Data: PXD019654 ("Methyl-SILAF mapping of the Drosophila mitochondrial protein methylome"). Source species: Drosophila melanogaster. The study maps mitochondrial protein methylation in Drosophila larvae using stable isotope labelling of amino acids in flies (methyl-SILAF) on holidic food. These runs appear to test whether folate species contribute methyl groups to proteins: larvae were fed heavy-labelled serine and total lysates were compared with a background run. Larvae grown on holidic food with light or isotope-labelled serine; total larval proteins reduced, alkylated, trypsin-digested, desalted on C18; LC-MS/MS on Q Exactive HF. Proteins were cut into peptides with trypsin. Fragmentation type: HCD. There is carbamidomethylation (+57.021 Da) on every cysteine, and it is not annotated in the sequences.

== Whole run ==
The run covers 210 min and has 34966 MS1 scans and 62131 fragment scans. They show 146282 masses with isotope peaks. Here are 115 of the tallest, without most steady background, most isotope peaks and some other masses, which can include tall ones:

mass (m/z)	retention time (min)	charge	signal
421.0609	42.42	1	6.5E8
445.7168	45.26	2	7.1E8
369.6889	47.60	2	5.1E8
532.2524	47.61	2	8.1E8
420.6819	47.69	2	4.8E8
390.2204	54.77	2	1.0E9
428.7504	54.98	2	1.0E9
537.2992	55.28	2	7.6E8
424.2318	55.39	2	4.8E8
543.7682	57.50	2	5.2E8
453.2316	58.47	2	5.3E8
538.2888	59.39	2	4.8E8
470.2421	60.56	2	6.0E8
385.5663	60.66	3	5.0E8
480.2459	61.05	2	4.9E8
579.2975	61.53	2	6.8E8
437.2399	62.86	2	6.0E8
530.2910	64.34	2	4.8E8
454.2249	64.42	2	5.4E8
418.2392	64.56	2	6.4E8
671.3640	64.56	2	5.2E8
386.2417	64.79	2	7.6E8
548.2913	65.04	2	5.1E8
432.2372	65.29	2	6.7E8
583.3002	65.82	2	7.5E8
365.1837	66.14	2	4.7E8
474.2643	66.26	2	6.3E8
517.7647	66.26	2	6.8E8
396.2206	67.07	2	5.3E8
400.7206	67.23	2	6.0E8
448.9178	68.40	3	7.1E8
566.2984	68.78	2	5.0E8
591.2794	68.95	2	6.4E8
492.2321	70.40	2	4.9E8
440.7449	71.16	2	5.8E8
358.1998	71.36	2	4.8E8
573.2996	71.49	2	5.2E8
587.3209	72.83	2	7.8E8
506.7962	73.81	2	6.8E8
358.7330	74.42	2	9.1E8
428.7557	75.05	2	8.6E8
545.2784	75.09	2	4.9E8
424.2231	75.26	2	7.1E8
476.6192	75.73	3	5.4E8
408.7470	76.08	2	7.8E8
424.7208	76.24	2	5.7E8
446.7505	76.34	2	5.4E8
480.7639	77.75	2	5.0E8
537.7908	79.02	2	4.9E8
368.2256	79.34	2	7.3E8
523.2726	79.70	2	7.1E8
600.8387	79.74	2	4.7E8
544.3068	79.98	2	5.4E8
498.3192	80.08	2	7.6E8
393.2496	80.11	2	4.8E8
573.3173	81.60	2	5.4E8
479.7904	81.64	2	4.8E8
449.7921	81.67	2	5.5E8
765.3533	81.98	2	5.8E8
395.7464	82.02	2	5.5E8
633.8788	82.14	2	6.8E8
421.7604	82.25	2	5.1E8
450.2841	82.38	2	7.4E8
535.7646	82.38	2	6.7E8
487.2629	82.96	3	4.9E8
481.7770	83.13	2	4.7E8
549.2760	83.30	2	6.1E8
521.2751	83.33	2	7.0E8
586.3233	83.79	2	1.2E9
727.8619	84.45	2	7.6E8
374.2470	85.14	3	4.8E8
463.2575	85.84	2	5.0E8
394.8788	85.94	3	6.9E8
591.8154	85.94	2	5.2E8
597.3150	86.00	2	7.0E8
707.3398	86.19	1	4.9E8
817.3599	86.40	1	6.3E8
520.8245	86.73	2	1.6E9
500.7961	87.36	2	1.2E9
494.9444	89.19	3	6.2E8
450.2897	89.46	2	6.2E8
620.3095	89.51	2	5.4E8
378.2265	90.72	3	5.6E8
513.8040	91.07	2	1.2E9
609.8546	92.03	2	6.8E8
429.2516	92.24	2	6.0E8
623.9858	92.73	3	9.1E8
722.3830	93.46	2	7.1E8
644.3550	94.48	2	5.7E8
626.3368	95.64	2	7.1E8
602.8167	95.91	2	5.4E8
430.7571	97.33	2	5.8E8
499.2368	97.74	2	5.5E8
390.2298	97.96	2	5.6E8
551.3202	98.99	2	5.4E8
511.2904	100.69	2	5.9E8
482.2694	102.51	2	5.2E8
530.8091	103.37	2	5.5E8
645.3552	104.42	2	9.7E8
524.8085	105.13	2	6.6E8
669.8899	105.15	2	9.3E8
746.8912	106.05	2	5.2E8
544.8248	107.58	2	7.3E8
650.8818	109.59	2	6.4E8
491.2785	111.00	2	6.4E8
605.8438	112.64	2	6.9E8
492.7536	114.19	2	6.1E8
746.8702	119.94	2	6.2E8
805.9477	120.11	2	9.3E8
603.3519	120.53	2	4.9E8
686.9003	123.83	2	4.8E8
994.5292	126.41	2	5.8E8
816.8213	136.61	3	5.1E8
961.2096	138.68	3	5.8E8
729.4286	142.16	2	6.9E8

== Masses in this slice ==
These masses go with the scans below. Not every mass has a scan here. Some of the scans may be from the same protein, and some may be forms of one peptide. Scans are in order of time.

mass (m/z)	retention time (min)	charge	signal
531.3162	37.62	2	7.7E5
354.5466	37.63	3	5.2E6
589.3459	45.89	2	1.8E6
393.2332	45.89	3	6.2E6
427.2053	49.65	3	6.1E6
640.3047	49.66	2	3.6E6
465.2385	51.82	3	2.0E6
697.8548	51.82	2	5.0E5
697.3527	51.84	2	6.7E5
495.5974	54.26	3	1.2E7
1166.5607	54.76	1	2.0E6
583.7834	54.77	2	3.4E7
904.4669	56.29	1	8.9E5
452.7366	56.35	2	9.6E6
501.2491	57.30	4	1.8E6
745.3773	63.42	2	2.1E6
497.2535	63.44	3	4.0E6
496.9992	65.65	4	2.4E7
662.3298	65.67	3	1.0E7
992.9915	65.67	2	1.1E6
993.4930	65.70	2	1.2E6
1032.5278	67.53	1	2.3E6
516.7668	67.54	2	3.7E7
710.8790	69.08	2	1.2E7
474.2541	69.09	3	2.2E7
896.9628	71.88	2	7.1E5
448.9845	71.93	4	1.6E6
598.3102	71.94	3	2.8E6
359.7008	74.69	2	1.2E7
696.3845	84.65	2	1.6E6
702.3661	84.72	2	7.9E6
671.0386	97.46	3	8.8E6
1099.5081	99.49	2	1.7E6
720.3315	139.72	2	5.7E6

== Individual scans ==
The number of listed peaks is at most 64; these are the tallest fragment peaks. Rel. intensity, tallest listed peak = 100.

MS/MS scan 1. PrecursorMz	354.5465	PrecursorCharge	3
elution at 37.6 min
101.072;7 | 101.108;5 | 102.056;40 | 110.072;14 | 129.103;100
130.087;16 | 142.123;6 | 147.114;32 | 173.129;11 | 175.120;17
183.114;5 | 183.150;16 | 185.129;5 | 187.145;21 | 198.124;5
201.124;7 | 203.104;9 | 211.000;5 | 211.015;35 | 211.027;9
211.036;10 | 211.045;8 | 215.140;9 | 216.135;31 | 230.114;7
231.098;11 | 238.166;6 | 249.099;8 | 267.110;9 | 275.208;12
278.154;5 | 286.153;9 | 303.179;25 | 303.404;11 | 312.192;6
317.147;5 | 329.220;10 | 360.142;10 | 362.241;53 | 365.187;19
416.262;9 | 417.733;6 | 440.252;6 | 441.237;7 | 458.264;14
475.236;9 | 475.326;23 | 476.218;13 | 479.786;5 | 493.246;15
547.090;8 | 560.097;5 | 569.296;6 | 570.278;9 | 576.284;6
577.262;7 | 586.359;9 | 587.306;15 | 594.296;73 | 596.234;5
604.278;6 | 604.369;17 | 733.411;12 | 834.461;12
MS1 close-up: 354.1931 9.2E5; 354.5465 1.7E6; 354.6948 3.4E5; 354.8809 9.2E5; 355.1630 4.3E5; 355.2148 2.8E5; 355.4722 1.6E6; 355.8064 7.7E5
Peak labels:
147.114 y1 +K
275.208 y2 +K
362.241 y3 +S
475.326 y4 +L
238.166 y4 2+
604.369 y5 +E
733.411 y6 +E
834.461 y7 +T
417.733 y7 2+
329.220 b3 +KVT
458.264 b4 +E
587.306 b5 +E
129.103 y1-H2O
130.087 y1-NH3
586.359 y5-H2O
312.192 b3-NH3
440.252 b4-H2O
441.237 b4-NH3
569.296 b5-H2O
570.278 b5-NH3
101.108 a1
360.142 int(TEE)
102.056 E immonium
Putative peptide: KVTEELSKK
Match probability: 0.99
Runners-up: nothing close
From: Mitochondrial import inner membrane translocase subunit TIM44 (CG11779, Q8IHE3)

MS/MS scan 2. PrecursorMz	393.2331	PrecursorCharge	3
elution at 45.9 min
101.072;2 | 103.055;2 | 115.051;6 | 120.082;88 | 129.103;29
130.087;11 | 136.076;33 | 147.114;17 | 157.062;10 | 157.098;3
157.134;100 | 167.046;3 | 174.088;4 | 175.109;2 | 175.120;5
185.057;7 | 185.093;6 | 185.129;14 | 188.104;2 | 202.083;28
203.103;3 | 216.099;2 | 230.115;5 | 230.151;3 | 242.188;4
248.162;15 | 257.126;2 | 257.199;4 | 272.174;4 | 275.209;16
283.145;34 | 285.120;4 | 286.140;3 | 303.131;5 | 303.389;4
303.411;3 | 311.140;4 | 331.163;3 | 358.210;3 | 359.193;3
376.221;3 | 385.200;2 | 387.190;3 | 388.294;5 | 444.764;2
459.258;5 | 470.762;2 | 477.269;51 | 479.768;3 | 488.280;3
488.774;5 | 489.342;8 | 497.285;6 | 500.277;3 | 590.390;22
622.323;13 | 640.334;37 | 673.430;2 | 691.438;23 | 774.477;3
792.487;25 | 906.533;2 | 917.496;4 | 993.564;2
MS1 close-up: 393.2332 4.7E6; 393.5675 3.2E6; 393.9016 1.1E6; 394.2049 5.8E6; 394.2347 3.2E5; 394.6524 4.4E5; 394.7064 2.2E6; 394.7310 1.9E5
Peak labels:
147.114 y1 +K
275.209 y2 +K
388.294 y3 +I
489.342 y4 +T
590.390 y5 +T
691.438 y6 +T
792.487 y7 +T
906.533 y8 +N
993.564 y9 +S
497.285 y9 2+
185.129 b2 +AI
129.103 y1-H2O
130.087 y1-NH3
257.199 y2-H2O
673.430 y6-H2O
774.477 y7-H2O
444.764 y8-H2O 2+
488.280 y9-H2O 2+
488.774 y9-NH3 2+
157.134 a2
285.120 int(SNT-H2O)
303.131 int(SNT)
Putative peptide: AISNTTTTIKK
Match probability: 0.99
Runners-up: nothing close
From: Mitochondrial import inner membrane translocase subunit TIM44 (CG11779, Q8IHE3)

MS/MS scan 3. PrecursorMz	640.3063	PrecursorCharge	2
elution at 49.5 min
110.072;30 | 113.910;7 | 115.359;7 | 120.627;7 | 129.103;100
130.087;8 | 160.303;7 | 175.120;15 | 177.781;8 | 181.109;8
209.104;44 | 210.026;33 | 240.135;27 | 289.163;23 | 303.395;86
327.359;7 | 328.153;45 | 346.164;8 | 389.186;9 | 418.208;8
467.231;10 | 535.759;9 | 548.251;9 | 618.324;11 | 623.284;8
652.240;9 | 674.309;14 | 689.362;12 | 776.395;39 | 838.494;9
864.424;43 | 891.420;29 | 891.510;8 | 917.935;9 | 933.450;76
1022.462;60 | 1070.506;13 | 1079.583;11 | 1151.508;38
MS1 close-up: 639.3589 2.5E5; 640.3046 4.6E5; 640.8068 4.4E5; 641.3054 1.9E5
Peak labels:
175.120 y1 +R
289.163 y2 +N
418.208 y3 +E
618.324 y5 +SI
689.362 y6 +A
776.395 y7 +S
891.420 y8 +D
1022.462 y9 +M
1151.508 y10 +E
389.186 b3 +KEM
240.135 b2-H2O
Putative peptide: KEMDSASIENR
Match probability: 0.99
Runners-up: nothing close
From: Mitochondrial import inner membrane translocase subunit TIM44 (CG11779, Q8IHE3)

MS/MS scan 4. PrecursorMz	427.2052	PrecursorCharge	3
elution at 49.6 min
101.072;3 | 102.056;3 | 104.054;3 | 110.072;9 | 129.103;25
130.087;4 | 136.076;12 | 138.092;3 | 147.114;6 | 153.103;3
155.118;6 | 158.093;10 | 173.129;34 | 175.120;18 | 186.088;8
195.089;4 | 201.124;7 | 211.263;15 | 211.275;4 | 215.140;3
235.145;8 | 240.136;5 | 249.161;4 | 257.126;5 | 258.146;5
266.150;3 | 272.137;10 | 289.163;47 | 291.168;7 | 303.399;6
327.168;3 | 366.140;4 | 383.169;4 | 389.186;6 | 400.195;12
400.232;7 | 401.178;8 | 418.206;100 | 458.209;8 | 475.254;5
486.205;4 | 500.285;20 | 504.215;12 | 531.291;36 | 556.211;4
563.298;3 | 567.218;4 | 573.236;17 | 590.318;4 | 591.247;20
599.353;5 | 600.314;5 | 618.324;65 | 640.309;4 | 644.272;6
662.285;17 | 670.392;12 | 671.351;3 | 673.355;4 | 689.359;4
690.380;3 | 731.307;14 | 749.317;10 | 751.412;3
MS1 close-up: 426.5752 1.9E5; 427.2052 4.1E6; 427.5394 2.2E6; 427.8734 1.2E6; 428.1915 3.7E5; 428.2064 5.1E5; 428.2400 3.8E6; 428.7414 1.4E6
The same neutral mass as scan 3, in a different charge state and at about the same time. Recurring here: that scan's b3, y1, y2, y3, y5 and y6.
Peak labels:
175.120 y1 +R
289.163 y2 +N
418.206 y3 +E
531.291 y4 +I
266.150 y4 2+
618.324 y5 +S
689.359 y6 +A
258.146 b2 +KE
389.186 b3 +M
504.215 b4 +D
591.247 b5 +S
662.285 b6 +A
749.317 b7 +S
158.093 y1-NH3
272.137 y2-NH3
400.195 y3-H2O
401.178 y3-NH3
600.314 y5-H2O
671.351 y6-H2O
240.136 b2-H2O
486.205 b4-H2O
573.236 b5-H2O
644.272 b6-H2O
731.307 b7-H2O
173.129 int(SI-CO)
201.124 int(SI)
102.056 E immonium
104.054 M immonium
Putative peptide: KEMDSASIENR
Match probability: 0.99
Runners-up: nothing close
From: Mitochondrial import inner membrane translocase subunit TIM44 (CG11779, Q8IHE3)

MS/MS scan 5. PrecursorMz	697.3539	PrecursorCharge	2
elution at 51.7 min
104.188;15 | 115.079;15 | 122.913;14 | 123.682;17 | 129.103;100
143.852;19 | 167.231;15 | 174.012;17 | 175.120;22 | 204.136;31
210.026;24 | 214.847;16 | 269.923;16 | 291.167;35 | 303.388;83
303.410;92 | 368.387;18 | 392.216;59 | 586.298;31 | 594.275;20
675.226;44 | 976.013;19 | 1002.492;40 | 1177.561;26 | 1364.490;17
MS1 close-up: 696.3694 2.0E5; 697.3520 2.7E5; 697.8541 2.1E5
Peak labels:
204.136 y2 +GK
291.167 y3 +S
392.216 y4 +T
594.275 y6 +SD
586.298 b6
1002.492 b10
129.103 y1-H2O
Putative peptide: ARGVSDTISDTSGK
Match probability: 0.90
Runners-up: nothing close
From: Mitochondrial import inner membrane translocase subunit TIM44 (CG11779, Q8IHE3)

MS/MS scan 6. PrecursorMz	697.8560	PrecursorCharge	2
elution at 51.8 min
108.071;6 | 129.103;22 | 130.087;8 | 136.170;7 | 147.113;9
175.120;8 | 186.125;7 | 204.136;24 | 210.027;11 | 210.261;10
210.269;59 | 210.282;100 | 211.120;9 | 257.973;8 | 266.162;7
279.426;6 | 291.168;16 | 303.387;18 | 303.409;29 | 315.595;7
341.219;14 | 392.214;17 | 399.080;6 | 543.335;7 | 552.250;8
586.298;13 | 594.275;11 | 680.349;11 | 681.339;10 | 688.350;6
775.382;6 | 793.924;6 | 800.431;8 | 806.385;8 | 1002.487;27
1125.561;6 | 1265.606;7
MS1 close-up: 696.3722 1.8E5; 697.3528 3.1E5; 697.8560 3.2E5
Peak labels:
147.113 y1 +K
204.136 y2 +G
291.168 y3 +S
392.214 y4 +T
594.275 y6 +SD
586.298 b6
800.431 b8 +TI
1002.487 b10 +SD
129.103 y1-H2O
130.087 y1-NH3
186.125 y2-H2O
211.120 b2-NH3
688.350 precursor-H2O 2+
Putative peptide: ARGVSDTISDTSGK isolated at M+1
Match probability: 0.90
Runners-up: nothing close
From: Mitochondrial import inner membrane translocase subunit TIM44 (CG11779, Q8IHE3)

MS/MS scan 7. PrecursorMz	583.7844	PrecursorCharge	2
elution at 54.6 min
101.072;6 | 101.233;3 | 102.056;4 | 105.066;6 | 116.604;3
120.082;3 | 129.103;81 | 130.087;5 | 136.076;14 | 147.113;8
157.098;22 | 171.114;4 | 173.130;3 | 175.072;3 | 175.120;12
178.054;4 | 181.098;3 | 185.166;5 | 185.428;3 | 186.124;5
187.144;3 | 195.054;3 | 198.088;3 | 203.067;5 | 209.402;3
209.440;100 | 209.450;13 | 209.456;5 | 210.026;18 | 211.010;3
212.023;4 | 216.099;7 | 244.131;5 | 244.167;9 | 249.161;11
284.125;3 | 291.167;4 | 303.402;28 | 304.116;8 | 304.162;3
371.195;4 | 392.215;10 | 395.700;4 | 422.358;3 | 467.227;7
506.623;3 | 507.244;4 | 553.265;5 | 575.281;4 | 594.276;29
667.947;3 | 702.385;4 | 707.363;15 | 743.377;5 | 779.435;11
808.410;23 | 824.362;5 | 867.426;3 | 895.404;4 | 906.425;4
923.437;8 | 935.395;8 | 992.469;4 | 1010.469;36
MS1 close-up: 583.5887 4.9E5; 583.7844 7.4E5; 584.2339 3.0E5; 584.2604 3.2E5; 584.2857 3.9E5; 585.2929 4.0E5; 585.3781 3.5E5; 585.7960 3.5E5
Compared with scan 5, this peptide measures about 227.14 Da lighter. The peaks in common include scan 5's y3, y4 and y6.
Peak labels:
147.113 y1 +K
291.167 y3 +SG
392.215 y4 +T
507.244 y5 +D
594.276 y6 +S
707.363 y7 +I
808.410 y8 +T
923.437 y9 +D
1010.469 y10 +S
157.098 b2 +GV
244.131 b3 +S
130.087 y1-NH3
186.124 y2-H2O
395.700 y8-H2O 2+
129.103 a2
175.072 int(SD-CO)
203.067 int(SD)
304.116 int(SDT)
Putative peptide: GVSDTISDTSGK
Match probability: 0.99
Runners-up: nothing close
From: Mitochondrial import inner membrane translocase subunit TIM44 (CG11779, Q8IHE3)

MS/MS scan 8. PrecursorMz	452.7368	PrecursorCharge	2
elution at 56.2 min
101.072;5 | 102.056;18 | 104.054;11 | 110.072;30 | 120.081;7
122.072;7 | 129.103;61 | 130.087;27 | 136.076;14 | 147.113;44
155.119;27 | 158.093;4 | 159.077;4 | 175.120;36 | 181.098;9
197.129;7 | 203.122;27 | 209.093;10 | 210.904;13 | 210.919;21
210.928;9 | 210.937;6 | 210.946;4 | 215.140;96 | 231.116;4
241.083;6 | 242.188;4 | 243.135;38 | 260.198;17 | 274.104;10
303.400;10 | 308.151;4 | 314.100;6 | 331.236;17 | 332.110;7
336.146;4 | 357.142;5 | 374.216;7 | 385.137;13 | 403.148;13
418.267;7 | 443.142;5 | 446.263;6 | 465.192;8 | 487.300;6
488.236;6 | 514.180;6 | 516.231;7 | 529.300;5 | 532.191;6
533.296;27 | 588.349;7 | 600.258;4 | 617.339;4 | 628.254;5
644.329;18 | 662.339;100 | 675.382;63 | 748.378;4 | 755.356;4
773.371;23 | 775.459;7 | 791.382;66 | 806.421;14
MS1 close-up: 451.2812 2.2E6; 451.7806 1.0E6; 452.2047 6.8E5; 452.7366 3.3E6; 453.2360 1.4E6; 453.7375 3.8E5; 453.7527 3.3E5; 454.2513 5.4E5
Peak labels:
147.113 y1 +K
260.198 y2 +L
331.236 y3 +A
446.263 y4 +D
533.296 y5 +S
662.339 y6 +E
791.382 y7 +E
243.135 b2 +LE
129.103 y1-H2O
130.087 y1-NH3
242.188 y2-H2O
644.329 y6-H2O
773.371 y7-H2O
215.140 a2
274.104 int(SDA)
314.100 int(ESD-H2O)
332.110 int(ESD)
403.148 int(ESDA)
102.056 E immonium
Putative peptide: LEESDALK
Match probability: 0.99
Runners-up: nothing close
From: Mitochondrial import inner membrane translocase subunit TIM44 (CG11779, Q8IHE3)

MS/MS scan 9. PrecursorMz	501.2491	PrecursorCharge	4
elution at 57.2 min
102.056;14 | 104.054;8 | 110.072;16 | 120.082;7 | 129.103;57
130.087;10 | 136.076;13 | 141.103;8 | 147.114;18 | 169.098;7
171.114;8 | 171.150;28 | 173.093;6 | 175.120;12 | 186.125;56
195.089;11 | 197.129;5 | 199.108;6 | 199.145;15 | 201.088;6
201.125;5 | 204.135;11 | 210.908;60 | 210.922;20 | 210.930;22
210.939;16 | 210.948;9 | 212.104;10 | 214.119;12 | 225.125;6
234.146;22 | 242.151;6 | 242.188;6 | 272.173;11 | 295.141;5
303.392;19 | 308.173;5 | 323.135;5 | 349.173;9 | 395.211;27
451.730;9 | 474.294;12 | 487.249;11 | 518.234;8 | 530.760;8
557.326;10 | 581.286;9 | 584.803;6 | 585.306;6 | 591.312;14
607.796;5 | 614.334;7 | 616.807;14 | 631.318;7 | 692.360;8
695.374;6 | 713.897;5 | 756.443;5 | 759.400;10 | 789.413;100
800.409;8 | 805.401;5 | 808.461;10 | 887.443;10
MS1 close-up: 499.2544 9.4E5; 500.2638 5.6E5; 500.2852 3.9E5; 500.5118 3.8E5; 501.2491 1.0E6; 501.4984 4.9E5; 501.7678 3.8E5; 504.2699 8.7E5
Peak labels:
147.114 y1 +K
234.146 y2 +S
349.173 y3 +D
614.334 y5 +HK
530.760 y9 2+
581.286 y10 2+ +T
616.807 y11 2+ +A
199.145 b2 +VV
129.103 y1-H2O
130.087 y1-NH3
584.803 y11-CH4SO 2+
607.796 y11-H2O 2+
171.150 a2
102.056 E immonium
104.054 M immonium
110.072 H immonium
585.306 y11-CH4SO 2+ M+1
Putative peptide: VVEPNTEATGM[+15.9949]ELHKDSK isolated at M+1
Match probability: 0.90
Runners-up: nothing close
From: Mitochondrial import inner membrane translocase subunit TIM44 (CG11779, Q8IHE3)

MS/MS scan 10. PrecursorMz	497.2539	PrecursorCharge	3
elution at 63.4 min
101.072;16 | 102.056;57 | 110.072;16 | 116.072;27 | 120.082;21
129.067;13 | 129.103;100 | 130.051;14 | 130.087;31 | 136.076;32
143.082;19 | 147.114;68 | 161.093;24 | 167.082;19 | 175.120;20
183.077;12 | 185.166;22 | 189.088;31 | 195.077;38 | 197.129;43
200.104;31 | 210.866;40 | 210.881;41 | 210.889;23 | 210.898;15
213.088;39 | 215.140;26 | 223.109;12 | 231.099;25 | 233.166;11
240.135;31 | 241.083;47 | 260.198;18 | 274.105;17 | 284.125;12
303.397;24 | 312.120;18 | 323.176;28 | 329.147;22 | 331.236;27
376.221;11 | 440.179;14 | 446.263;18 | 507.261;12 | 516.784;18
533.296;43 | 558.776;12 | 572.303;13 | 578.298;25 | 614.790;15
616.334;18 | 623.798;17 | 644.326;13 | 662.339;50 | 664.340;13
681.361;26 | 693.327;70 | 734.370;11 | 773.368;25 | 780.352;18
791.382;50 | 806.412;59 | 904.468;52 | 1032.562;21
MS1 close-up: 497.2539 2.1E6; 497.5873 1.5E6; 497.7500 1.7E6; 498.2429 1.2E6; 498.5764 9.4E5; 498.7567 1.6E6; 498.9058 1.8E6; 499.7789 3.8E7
Relative to scan 8, this peptide measures about 585.28 Da heavier. Shared peaks include scan 8's y1, y2, y3, y4, y5, y6 and y7.
Peak labels:
147.114 y1 +K
260.198 y2 +L
331.236 y3 +A
446.263 y4 +D
533.296 y5 +S
662.339 y6 +E
791.382 y7 +E
904.468 y8 +L
1032.562 y9 +K
516.784 y9 2+
616.334 y11 2+ +AQ
129.103 y1-H2O
130.087 y1-NH3
644.326 y6-H2O
773.368 y7-H2O
572.303 y10-NH3 2+
241.083 b2-H2O
312.120 b3-H2O
440.179 b4-H2O
681.361 b6-H2O
102.056 a1
231.099 a2
274.105 int(SDA)
329.147 int(EAQ)
101.072 Q immonium
Putative peptide: EEAQKLEESDALK
Match probability: 0.99
Runners-up: nothing close
From: Mitochondrial import inner membrane translocase subunit TIM44 (CG11779, Q8IHE3)

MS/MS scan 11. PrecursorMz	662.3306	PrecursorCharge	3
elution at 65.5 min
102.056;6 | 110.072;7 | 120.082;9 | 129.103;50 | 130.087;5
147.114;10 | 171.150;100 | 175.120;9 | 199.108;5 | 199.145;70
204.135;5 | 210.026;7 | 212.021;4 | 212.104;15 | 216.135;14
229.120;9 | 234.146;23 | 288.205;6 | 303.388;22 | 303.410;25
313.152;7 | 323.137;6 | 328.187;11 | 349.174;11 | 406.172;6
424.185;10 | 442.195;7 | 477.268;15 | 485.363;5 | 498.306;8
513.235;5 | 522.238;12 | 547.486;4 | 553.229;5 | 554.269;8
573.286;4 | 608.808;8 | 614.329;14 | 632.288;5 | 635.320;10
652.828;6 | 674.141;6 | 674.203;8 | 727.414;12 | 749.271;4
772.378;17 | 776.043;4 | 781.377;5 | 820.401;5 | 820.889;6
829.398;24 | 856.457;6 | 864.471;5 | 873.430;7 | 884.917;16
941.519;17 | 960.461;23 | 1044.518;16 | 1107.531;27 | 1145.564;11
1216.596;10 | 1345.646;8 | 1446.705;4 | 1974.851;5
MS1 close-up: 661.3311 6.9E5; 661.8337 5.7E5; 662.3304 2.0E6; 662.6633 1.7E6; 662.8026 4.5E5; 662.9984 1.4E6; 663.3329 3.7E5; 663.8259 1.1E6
Peak labels:
147.114 y1 +K
234.146 y2 +S
349.174 y3 +D
477.268 y4 +K
614.329 y5 +H
727.414 y6 +L
856.457 y7 +E
1044.518 y9 +GM
1145.564 y10 +T
573.286 y10 2+
1216.596 y11 +A
608.808 y11 2+
1345.646 y12 +E
1446.705 y13 +T
829.398 y15 2+ +PN
199.145 b2 +VV
328.187 b3 +E
129.103 y1-H2O
130.087 y1-NH3
216.135 y2-H2O
820.401 y15-H2O 2+
820.889 y15-NH3 2+
884.917 y16-H2O 2+
171.150 a2
212.104 int(PN)
229.120 int(VE)
313.152 int(PNT)
442.195 int(EPNT)
513.235 int(PNTEA)
102.056 E immonium
110.072 H immonium
Putative peptide: VVEPNTEATGMELHKDSK
Match probability: 0.99
Runners-up: nothing close
From: Mitochondrial import inner membrane translocase subunit TIM44 (CG11779, Q8IHE3)

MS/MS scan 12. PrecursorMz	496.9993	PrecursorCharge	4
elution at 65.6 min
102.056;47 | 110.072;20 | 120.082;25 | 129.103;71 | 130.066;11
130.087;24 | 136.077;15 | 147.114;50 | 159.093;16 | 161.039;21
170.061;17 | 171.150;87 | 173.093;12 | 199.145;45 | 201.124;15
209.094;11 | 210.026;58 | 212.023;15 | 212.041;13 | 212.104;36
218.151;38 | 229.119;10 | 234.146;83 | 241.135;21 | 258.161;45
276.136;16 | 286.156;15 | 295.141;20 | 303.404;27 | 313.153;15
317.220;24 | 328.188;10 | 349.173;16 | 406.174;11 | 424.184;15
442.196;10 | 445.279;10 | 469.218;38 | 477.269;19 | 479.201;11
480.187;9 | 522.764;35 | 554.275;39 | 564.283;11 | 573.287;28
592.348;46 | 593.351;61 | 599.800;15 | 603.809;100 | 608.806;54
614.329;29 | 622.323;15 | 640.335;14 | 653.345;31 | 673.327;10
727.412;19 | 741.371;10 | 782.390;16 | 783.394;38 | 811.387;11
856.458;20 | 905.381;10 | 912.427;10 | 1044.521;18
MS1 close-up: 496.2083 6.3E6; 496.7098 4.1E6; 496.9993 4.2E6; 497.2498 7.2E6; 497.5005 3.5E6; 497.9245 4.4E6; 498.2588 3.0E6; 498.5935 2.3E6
The same neutral mass as scan 11, at another charge and at about the same time. Recurring here: that scan's y3, y4, y5, y6, y7, y9, y10 2+ and y11 2+.
Peak labels:
147.114 y1 +K
234.146 y2 +S
349.173 y3 +D
477.269 y4 +K
614.329 y5 +H
727.412 y6 +L
856.458 y7 +E
286.156 y7 3+
1044.521 y9 +GM
522.764 y9 2+
573.287 y10 2+ +T
608.806 y11 2+ +A
673.327 y12 2+ +E
199.145 b2 +VV
328.188 b3 +E
640.335 b6 +PNT
129.103 y1-H2O
130.087 y1-NH3
564.283 y10-H2O 2+
599.800 y11-H2O 2+
622.323 b6-H2O
171.150 a2
295.141 int(PNT-H2O)
313.153 int(PNT)
442.196 int(EPNT)
102.056 E immonium
110.072 H immonium
Putative peptide: VVEPNTEATGMELHKDSK
Match probability: 0.99
Runners-up: nothing close
From: Mitochondrial import inner membrane translocase subunit TIM44 (CG11779, Q8IHE3)

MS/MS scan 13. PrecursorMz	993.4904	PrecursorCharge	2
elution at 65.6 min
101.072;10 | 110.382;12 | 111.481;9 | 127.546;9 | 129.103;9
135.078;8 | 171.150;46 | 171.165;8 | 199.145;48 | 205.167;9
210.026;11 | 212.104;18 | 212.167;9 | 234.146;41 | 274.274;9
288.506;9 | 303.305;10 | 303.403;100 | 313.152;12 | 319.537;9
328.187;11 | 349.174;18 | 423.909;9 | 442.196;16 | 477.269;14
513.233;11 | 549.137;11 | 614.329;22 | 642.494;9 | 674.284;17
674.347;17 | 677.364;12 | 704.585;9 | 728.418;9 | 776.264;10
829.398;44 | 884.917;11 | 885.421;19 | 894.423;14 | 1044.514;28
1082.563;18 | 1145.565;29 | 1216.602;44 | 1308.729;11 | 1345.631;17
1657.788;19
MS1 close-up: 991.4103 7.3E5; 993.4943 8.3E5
Peak labels:
234.146 y2 +SK
349.174 y3 +D
477.269 y4 +K
614.329 y5 +H
1044.514 y9
1145.565 y10 +T
1216.602 y11 +A
1345.631 y12 +E
1657.788 y15 +PNT
829.398 y15 2+
199.145 b2 +VV
328.187 b3 +E
129.103 y1-H2O
884.917 y16-H2O 2+
171.150 a2
212.104 int(PN)
313.152 int(PNT)
442.196 int(EPNT)
513.233 int(PNTEA)
885.421 y16-H2O 2+ M+1
Putative peptide: VVEPNTEATGMELHKDSK isolated at M+1
Match probability: 0.99
Runners-up: nothing close
From: Mitochondrial import inner membrane translocase subunit TIM44 (CG11779, Q8IHE3)

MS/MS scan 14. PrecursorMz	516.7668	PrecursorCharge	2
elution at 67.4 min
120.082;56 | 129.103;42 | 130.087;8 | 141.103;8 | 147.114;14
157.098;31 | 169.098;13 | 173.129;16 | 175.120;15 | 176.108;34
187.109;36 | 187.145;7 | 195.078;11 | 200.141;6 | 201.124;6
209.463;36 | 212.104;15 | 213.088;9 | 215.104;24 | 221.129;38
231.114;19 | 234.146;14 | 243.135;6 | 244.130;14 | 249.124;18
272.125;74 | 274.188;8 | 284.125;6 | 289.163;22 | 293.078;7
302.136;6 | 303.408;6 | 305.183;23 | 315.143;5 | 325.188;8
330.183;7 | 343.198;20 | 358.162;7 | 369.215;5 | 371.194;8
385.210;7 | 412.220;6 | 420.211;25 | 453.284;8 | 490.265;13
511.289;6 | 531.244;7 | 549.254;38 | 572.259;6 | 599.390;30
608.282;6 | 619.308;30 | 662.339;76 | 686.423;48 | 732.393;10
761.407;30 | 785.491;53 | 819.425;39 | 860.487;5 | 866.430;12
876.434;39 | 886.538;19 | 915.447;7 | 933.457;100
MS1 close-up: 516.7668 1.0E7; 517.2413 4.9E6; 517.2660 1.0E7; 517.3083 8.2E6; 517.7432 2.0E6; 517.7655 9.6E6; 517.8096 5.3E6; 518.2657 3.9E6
Peak labels:
147.114 y1 +K
234.146 y2 +S
305.183 y3 +A
420.211 y4 +D
549.254 y5 +E
662.339 y6 +L
761.407 y7 +V
876.434 y8 +D
933.457 y9 +G
157.098 b2 +VG
272.125 b3 +D
371.194 b4 +V
130.087 y1-NH3
531.244 y5-H2O
915.447 y9-H2O
129.103 a2
244.130 a3
343.198 a4
243.135 int(LE)
358.162 int(LED)
385.210 int(GDVL)
Putative peptide: VGDVLEDASK
Match probability: 0.99
Runners-up: nothing close
From: Mitochondrial import inner membrane translocase subunit TIM44 (CG11779, Q8IHE3)
Another precursor seems to contribute: VDSLESEVR [z=2] - y1 175.120, b2 215.104, y2 274.188, b3 302.136, y4 490.265, y5 619.308, y6 732.393, y7 819.425

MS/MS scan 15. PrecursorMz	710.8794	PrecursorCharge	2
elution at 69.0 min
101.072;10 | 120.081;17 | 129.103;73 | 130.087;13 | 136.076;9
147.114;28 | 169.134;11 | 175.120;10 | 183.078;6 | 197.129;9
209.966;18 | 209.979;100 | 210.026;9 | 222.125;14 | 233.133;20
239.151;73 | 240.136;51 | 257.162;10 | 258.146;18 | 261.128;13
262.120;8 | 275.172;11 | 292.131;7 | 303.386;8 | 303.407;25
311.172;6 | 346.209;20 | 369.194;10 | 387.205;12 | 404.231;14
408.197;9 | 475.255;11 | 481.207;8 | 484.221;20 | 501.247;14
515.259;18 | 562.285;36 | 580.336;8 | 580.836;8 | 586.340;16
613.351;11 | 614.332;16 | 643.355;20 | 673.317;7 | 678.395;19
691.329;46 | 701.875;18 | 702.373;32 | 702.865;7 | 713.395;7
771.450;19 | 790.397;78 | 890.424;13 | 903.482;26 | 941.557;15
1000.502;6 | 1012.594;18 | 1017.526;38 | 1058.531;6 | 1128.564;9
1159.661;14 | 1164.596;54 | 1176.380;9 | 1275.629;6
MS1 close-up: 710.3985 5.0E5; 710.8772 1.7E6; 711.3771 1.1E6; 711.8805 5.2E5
Peak labels:
147.114 y1 +K
275.172 y2 +Q
346.209 y3 +A
475.255 y4 +E
562.285 y5 +S
691.329 y6 +E
790.397 y7 +V
903.482 y8 +I
1017.526 y9 +N
1164.596 y10 +F
257.162 b2 +QK
404.231 b3 +F
129.103 y1-H2O
130.087 y1-NH3
258.146 y2-NH3
673.317 y6-H2O
1000.502 y9-NH3
239.151 b2-H2O
240.136 b2-NH3
387.205 b3-NH3
501.247 b4-NH3
613.351 b5-H2O
614.332 b5-NH3
713.395 b6-NH3
1128.564 b10-H2O
101.072 a1
701.875 precursor-H2O 2+
262.120 int(FN)
120.081 F immonium
Putative peptide: QKFNIVESEAQK
Match probability: 0.99
Runners-up: nothing close
From: Mitochondrial import inner membrane translocase subunit TIM44 (CG11779, Q8IHE3)

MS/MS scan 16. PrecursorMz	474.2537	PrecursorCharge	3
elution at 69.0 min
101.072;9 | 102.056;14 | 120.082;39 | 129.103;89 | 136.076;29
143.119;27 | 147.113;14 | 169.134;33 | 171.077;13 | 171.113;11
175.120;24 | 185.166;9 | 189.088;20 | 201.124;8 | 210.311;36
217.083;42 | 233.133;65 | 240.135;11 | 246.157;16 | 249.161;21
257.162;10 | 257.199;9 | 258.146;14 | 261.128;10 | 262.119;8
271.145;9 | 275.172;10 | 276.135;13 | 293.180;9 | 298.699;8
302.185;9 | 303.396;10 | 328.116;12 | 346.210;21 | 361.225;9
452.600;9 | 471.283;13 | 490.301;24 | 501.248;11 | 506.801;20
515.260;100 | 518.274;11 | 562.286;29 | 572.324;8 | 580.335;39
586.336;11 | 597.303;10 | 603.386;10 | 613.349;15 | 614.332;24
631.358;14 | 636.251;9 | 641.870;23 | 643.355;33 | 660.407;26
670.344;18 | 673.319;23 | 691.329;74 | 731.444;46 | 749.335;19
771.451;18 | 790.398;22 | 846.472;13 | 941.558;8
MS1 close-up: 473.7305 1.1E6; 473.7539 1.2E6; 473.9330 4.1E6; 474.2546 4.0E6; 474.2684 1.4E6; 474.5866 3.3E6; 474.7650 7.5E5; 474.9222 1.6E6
Same neutral mass as scan 15, at another charge and at about the same time. Shared peaks include scan 15's b2, y1, y2, y3, y5, y6 and y7.
Peak labels:
147.113 y1 +K
275.172 y2 +Q
346.210 y3 +A
562.286 y5 +SE
691.329 y6 +E
790.398 y7 +V
257.162 b2 +QK
518.274 b4 +FN
631.358 b5 +I
129.103 y1-H2O
258.146 y2-NH3
673.319 y6-H2O
240.135 b2-NH3
501.248 b4-NH3
613.349 b5-H2O
614.332 b5-NH3
101.072 a1
102.056 E immonium
120.082 F immonium
Putative peptide: QKFNIVESEAQK
Match probability: 0.99
Runners-up: nothing close
From: Mitochondrial import inner membrane translocase subunit TIM44 (CG11779, Q8IHE3)
Another precursor seems to contribute: M[+15.9949]IFAGLKKPNER [z=3] - y1 175.120, b2 261.128, y4 515.260, y5 643.355, y6 771.451, y8 941.558

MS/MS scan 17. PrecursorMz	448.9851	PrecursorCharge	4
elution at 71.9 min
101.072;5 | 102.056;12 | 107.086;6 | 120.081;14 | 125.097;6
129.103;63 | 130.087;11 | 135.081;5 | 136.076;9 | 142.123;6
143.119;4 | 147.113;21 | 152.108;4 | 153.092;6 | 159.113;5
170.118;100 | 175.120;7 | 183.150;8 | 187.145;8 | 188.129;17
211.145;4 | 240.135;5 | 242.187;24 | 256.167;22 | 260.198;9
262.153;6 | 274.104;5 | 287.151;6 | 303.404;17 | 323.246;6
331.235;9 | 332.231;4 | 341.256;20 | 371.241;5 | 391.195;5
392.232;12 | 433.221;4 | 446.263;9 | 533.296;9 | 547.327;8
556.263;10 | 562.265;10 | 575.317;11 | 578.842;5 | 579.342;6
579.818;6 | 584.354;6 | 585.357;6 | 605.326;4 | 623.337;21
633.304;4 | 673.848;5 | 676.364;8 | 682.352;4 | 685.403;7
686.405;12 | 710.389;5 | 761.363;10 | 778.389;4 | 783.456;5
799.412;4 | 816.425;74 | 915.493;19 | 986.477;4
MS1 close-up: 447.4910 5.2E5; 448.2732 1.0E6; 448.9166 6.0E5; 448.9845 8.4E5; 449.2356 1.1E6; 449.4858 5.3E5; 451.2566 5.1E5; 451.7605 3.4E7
Relative to scan 10, the neutral mass is about 303.17 Da heavier. The peaks in common include that scan's y1, y2, y3, y4 and y5.
Peak labels:
147.113 y1 +K
260.198 y2 +L
331.235 y3 +A
446.263 y4 +D
533.296 y5 +S
433.221 b3 +FRE
562.265 b4 +E
633.304 b5 +A
761.363 b6 +Q
129.103 y1-H2O
130.087 y1-NH3
242.187 y2-H2O
287.151 b2-NH3
101.072 Q immonium
102.056 E immonium
120.081 F immonium
Putative peptide: FREEAQKLEESDALK
Match probability: 0.99
Runners-up: nothing close
From: Mitochondrial import inner membrane translocase subunit TIM44 (CG11779, Q8IHE3)

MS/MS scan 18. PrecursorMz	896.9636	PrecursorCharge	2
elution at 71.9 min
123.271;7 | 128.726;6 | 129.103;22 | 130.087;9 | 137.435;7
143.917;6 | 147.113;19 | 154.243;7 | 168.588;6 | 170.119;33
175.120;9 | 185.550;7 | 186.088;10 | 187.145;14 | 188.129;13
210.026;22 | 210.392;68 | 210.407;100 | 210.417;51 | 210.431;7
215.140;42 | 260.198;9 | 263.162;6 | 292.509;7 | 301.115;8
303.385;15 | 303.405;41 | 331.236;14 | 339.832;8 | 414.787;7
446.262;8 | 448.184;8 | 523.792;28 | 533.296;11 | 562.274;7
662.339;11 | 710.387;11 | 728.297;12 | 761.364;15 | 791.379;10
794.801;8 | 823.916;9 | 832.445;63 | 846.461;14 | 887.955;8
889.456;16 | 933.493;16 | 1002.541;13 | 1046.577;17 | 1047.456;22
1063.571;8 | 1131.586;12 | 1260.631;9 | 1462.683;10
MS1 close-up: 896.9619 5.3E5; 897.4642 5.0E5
The same neutral mass as scan 17, at another charge and at about the same time. The peaks in common include that scan's b6, y1, y2, y3, y4 and y5.
Peak labels:
147.113 y1 +K
260.198 y2 +L
331.236 y3 +A
446.262 y4 +D
533.296 y5 +S
662.339 y6 +E
791.379 y7 +E
761.364 b6
889.456 b7 +K
1002.541 b8 +L
1131.586 b9 +E
1260.631 b10 +E
1462.683 b12 +SD
823.916 b14 2+ +AL
129.103 y1-H2O
130.087 y1-NH3
887.955 precursor-H2O 2+
Putative peptide: FREEAQKLEESDALK
Match probability: 0.99
Runners-up: nothing close
From: Mitochondrial import inner membrane translocase subunit TIM44 (CG11779, Q8IHE3)

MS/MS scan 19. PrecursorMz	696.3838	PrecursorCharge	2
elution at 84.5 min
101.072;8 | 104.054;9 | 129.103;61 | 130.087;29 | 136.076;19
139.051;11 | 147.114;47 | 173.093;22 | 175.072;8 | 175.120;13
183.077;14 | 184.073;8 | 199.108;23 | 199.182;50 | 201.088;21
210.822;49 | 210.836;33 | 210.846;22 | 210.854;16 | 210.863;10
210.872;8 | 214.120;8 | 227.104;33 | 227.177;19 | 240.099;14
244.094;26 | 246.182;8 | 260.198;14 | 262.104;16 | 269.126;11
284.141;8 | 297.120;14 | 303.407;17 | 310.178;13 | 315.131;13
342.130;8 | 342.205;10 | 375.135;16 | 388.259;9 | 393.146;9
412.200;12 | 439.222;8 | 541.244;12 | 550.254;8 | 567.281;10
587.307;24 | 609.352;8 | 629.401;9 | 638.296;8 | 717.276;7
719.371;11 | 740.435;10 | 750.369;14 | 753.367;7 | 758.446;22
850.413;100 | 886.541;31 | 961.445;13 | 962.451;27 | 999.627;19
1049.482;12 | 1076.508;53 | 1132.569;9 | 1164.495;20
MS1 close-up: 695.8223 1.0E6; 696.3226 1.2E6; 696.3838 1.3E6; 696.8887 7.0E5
Peak labels:
147.114 y1 +K
260.198 y2 +I
388.259 y4 +GA
629.401 y6 +QL
758.446 y7 +E
886.541 y8 +K
999.627 y9 +L
609.352 y11 2+ +SM
175.072 b2 +SS
262.104 b3 +S
393.146 b4 +M
1132.569 b11
129.103 y1-H2O
130.087 y1-NH3
740.435 y7-H2O
244.094 b3-H2O
375.135 b4-H2O
101.072 Q immonium
104.054 M immonium
Putative peptide: SSSMLKEQLGAIK
Match probability: 0.99
Runners-up: nothing close
From: Mitochondrial import inner membrane translocase subunit TIM44 (CG11779, Q8IHE3)
Another precursor seems to contribute: LLDSPDYPEDVK [z=2] - b2 227.177, y2 246.182, b3 342.205, y5 587.307, y6 750.369, y8 962.451, y9 1049.482

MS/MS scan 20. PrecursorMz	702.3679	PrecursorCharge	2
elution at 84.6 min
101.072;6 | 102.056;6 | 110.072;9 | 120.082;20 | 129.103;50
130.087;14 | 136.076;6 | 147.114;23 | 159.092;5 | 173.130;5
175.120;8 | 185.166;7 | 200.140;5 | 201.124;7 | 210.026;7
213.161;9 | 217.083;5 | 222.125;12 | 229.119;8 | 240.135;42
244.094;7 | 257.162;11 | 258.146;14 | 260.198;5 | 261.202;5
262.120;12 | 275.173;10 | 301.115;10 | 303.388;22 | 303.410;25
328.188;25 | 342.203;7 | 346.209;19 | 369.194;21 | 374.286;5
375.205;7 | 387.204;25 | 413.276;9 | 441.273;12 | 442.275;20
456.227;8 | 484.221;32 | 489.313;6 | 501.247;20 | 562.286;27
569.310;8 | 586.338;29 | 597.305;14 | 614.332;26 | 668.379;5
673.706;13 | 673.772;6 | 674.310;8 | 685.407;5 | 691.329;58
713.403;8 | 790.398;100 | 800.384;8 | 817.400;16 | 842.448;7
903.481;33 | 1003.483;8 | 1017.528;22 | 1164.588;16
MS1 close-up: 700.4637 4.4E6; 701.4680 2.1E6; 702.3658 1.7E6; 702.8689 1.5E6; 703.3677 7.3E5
Against scan 16, this peptide measures about 17.02 Da lighter. Shared peaks include that scan's y1, y2, y3, y5, y6 and y7. Shifted by that mass: that scan's b4 to 501.247, b5 to 614.332.
Peak labels:
147.114 y1 +K
275.173 y2 +Q
346.209 y3 +A
562.286 y5 +SE
691.329 y6 +E
790.398 y7 +V
903.481 y8 +I
1017.528 y9 +N
1164.588 y10 +F
240.135 b2 +[-17.0265]-QK
387.204 b3 +F
501.247 b4 +N
614.332 b5 +I
713.403 b6 +V
842.448 b7 +E
129.103 y1-H2O
130.087 y1-NH3
257.162 y2-H2O
258.146 y2-NH3
222.125 b2-H2O
369.194 b3-H2O
484.221 b4-NH3
597.305 b5-NH3
586.338 a5
685.407 a6
185.166 int(IV-CO)
201.124 int(VE-CO)
213.161 int(IV)
217.083 int(ES)
229.119 int(VE)
262.120 int(FN)
342.203 int(IVE)
375.205 int(FNI)
101.072 Q immonium
102.056 E immonium
120.082 F immonium
Putative peptide: [-17.0265]-QKFNIVESEAQK
Match probability: 0.99
Runners-up: nothing close
From: Mitochondrial import inner membrane translocase subunit TIM44 (CG11779, Q8IHE3)

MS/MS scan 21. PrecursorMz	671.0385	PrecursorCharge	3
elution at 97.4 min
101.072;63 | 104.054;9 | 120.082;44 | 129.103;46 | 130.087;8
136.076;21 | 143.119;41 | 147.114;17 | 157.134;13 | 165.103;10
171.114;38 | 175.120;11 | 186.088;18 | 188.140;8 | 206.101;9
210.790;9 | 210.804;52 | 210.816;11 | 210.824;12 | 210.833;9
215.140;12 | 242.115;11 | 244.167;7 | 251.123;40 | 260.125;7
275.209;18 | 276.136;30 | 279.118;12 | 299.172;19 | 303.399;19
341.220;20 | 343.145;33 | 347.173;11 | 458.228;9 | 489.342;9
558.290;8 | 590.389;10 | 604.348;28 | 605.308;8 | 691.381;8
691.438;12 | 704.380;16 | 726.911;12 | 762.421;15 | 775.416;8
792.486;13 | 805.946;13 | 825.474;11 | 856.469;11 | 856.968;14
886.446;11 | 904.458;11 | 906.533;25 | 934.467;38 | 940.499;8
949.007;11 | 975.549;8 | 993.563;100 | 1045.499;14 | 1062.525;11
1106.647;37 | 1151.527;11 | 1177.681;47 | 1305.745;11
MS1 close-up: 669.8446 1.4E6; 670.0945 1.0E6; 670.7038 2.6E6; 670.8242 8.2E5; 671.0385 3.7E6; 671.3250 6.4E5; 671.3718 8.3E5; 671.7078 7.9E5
Peak labels:
147.114 y1 +K
275.209 y2 +K
489.342 y4 +TI
590.389 y5 +T
691.438 y6 +T
792.486 y7 +T
906.533 y8 +N
993.563 y9 +S
1106.647 y10 +I
1177.681 y11 +A
1305.745 y12 +Q
726.911 y13 2+ +F
762.421 y14 2+ +A
805.946 y15 2+ +S
856.469 y16 2+ +T
949.007 y18 2+ +GQ
171.114 b2 +LG
299.172 b3 +Q
558.290 b6 +TSA
904.458 b9 +FQA
129.103 y1-H2O
130.087 y1-NH3
975.549 y9-H2O
940.499 y18-NH3 2+
886.446 b9-H2O
143.119 a2
186.088 int(GQ)
215.140 int(TI)
242.115 int(TSA-H2O)
260.125 int(TSA)
276.136 int(FQ)
347.173 int(AFQ)
101.072 Q immonium
120.082 F immonium
856.968 y16 2+ M+1
Putative peptide: LGQTSAFQAISNTTTTIKK isolated at M+1
Match probability: 0.99
Runners-up: nothing close
From: Mitochondrial import inner membrane translocase subunit TIM44 (CG11779, Q8IHE3)

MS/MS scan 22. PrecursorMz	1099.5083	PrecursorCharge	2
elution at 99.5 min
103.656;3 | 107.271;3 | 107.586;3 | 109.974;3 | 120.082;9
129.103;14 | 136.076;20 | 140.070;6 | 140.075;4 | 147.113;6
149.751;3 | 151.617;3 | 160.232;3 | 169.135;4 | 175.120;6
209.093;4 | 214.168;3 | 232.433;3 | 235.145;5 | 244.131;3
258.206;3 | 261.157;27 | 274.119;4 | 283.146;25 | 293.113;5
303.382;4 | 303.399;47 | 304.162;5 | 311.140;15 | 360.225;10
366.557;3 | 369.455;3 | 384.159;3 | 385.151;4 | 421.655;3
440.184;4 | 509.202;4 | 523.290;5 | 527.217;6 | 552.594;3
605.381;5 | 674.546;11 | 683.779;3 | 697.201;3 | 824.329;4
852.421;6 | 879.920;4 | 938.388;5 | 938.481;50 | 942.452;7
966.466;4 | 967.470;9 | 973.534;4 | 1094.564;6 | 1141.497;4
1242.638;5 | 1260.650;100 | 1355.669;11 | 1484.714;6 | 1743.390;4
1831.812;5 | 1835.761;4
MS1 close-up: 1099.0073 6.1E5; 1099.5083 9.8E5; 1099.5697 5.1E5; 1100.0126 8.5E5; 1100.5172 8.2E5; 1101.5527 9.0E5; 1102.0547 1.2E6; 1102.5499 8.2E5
Peak labels:
147.113 y1 +K
261.157 y2 +N
360.225 y3 +V
523.290 y4 +Y
852.421 y7 +NNT
966.466 y8 +N
1094.564 y9 +K
1355.669 y11 +NF
1484.714 y12 +E
311.140 b2 +FY
440.184 b3 +E
527.217 b4 +S
129.103 y1-H2O
244.131 y2-NH3
509.202 b4-H2O
824.329 b6-H2O
283.146 a2
120.082 F immonium
136.076 Y immonium
967.470 y8 M+1
Putative peptide: FYESWENFKNNNTYVNK isolated at M+1
Match probability: 0.99
Runners-up: nothing close
From: Mitochondrial import inner membrane translocase subunit TIM44 (CG11779, Q8IHE3)

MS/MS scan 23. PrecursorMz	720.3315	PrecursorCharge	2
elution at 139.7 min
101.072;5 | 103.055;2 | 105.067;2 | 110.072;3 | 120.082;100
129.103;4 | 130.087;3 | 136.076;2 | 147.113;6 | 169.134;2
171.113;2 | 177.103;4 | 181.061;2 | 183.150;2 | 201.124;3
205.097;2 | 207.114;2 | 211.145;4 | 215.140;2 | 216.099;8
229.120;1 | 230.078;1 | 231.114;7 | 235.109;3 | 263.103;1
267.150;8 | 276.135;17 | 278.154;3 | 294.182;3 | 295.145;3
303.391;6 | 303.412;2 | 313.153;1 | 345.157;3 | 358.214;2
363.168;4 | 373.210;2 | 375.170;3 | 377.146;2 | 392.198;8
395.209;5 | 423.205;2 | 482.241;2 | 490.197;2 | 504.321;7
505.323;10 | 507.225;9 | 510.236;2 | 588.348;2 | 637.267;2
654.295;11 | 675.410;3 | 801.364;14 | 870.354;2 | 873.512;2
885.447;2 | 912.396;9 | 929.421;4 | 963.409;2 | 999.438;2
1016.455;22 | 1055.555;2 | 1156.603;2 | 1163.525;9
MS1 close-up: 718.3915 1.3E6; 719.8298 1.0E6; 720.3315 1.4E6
Peak labels:
147.113 y1 +K
278.154 y2 +M
392.198 y3 +N
507.225 y4 +D
654.295 y5 +F
801.364 y6 +F
929.421 y7 +Q
1016.455 y8 +S
1163.525 y9 +F
276.135 b3 +AGF
423.205 b4 +F
510.236 b5 +S
129.103 y1-H2O
130.087 y1-NH3
375.170 y3-NH3
490.197 y4-NH3
637.267 y5-NH3
912.396 y7-NH3
101.072 a2
395.209 a4
482.241 a5
177.103 int(GF-CO)
205.097 int(GF)
207.114 int(FS-CO)
216.099 int(SQ)
230.078 int(DN)
235.109 int(FS)
263.103 int(FD)
267.150 int(FF-CO)
295.145 int(FF)
345.157 int(FSQ-H2O)
363.168 int(FSQ)
377.146 int(FDN)
120.082 F immonium
Putative peptide: AGFFSQFFDNMK isolated at M+1
Match probability: 0.99
Runners-up: nothing close
From: Mitochondrial import inner membrane translocase subunit TIM44 (CG11779, Q8IHE3)

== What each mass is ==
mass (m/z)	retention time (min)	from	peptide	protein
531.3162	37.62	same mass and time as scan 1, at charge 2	KVTEELSKK	Mitochondrial import inner membrane translocase subunit TIM44 (Q8IHE3)
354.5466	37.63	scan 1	KVTEELSKK	Mitochondrial import inner membrane translocase subunit TIM44 (Q8IHE3)
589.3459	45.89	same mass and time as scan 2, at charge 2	AISNTTTTIKK	Mitochondrial import inner membrane translocase subunit TIM44 (Q8IHE3)
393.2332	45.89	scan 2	AISNTTTTIKK	Mitochondrial import inner membrane translocase subunit TIM44 (Q8IHE3)
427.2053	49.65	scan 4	KEMDSASIENR	Mitochondrial import inner membrane translocase subunit TIM44 (Q8IHE3)
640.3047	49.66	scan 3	KEMDSASIENR	Mitochondrial import inner membrane translocase subunit TIM44 (Q8IHE3)
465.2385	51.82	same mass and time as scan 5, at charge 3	ARGVSDTISDTSGK	Mitochondrial import inner membrane translocase subunit TIM44 (Q8IHE3)
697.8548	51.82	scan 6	ARGVSDTISDTSGK isolated at M+1	Mitochondrial import inner membrane translocase subunit TIM44 (Q8IHE3)
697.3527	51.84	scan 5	ARGVSDTISDTSGK	Mitochondrial import inner membrane translocase subunit TIM44 (Q8IHE3)
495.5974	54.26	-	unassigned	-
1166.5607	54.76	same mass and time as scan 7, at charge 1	GVSDTISDTSGK	Mitochondrial import inner membrane translocase subunit TIM44 (Q8IHE3)
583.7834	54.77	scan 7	GVSDTISDTSGK	Mitochondrial import inner membrane translocase subunit TIM44 (Q8IHE3)
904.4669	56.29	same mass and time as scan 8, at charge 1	LEESDALK	Mitochondrial import inner membrane translocase subunit TIM44 (Q8IHE3)
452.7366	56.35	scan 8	LEESDALK	Mitochondrial import inner membrane translocase subunit TIM44 (Q8IHE3)
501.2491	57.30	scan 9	VVEPNTEATGM[+15.9949]ELHKDSK isolated at M+1	Mitochondrial import inner membrane translocase subunit TIM44 (Q8IHE3)
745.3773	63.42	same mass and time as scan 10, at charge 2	EEAQKLEESDALK	Mitochondrial import inner membrane translocase subunit TIM44 (Q8IHE3)
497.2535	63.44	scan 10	EEAQKLEESDALK	Mitochondrial import inner membrane translocase subunit TIM44 (Q8IHE3)
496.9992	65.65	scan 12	VVEPNTEATGMELHKDSK	Mitochondrial import inner membrane translocase subunit TIM44 (Q8IHE3)
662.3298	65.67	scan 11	VVEPNTEATGMELHKDSK	Mitochondrial import inner membrane translocase subunit TIM44 (Q8IHE3)
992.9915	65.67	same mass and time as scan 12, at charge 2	VVEPNTEATGMELHKDSK	Mitochondrial import inner membrane translocase subunit TIM44 (Q8IHE3)
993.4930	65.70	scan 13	VVEPNTEATGMELHKDSK isolated at M+1	Mitochondrial import inner membrane translocase subunit TIM44 (Q8IHE3)
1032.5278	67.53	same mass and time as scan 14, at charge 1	VGDVLEDASK	Mitochondrial import inner membrane translocase subunit TIM44 (Q8IHE3)
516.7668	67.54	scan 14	VGDVLEDASK	Mitochondrial import inner membrane translocase subunit TIM44 (Q8IHE3)
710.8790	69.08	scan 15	QKFNIVESEAQK	Mitochondrial import inner membrane translocase subunit TIM44 (Q8IHE3)
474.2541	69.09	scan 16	QKFNIVESEAQK	Mitochondrial import inner membrane translocase subunit TIM44 (Q8IHE3)
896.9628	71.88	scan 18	FREEAQKLEESDALK	Mitochondrial import inner membrane translocase subunit TIM44 (Q8IHE3)
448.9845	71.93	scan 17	FREEAQKLEESDALK	Mitochondrial import inner membrane translocase subunit TIM44 (Q8IHE3)
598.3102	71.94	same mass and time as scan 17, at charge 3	FREEAQKLEESDALK	Mitochondrial import inner membrane translocase subunit TIM44 (Q8IHE3)
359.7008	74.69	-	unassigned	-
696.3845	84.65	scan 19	SSSMLKEQLGAIK	Mitochondrial import inner membrane translocase subunit TIM44 (Q8IHE3)
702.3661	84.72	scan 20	[-17.0265]-QKFNIVESEAQK	Mitochondrial import inner membrane translocase subunit TIM44 (Q8IHE3)
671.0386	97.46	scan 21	LGQTSAFQAISNTTTTIKK isolated at M+1	Mitochondrial import inner membrane translocase subunit TIM44 (Q8IHE3)
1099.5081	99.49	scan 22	FYESWENFKNNNTYVNK isolated at M+1	Mitochondrial import inner membrane translocase subunit TIM44 (Q8IHE3)
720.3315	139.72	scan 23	AGFFSQFFDNMK isolated at M+1	Mitochondrial import inner membrane translocase subunit TIM44 (Q8IHE3)

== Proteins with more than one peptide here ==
- Scans 1, 2, 3, 4, 5, 6, 7, 8, 9, 10, 11, 12, 13, 14, 15, 16, 17, 18, 19, 20, 21, 22 and 23: 15 peptides of Mitochondrial import inner membrane translocase subunit TIM44 (CG11779, Q8IHE3). These scans cover residues 70-81, 97-111, 115-139, 142-151, 157-208 and 230-264 of its 459 residues.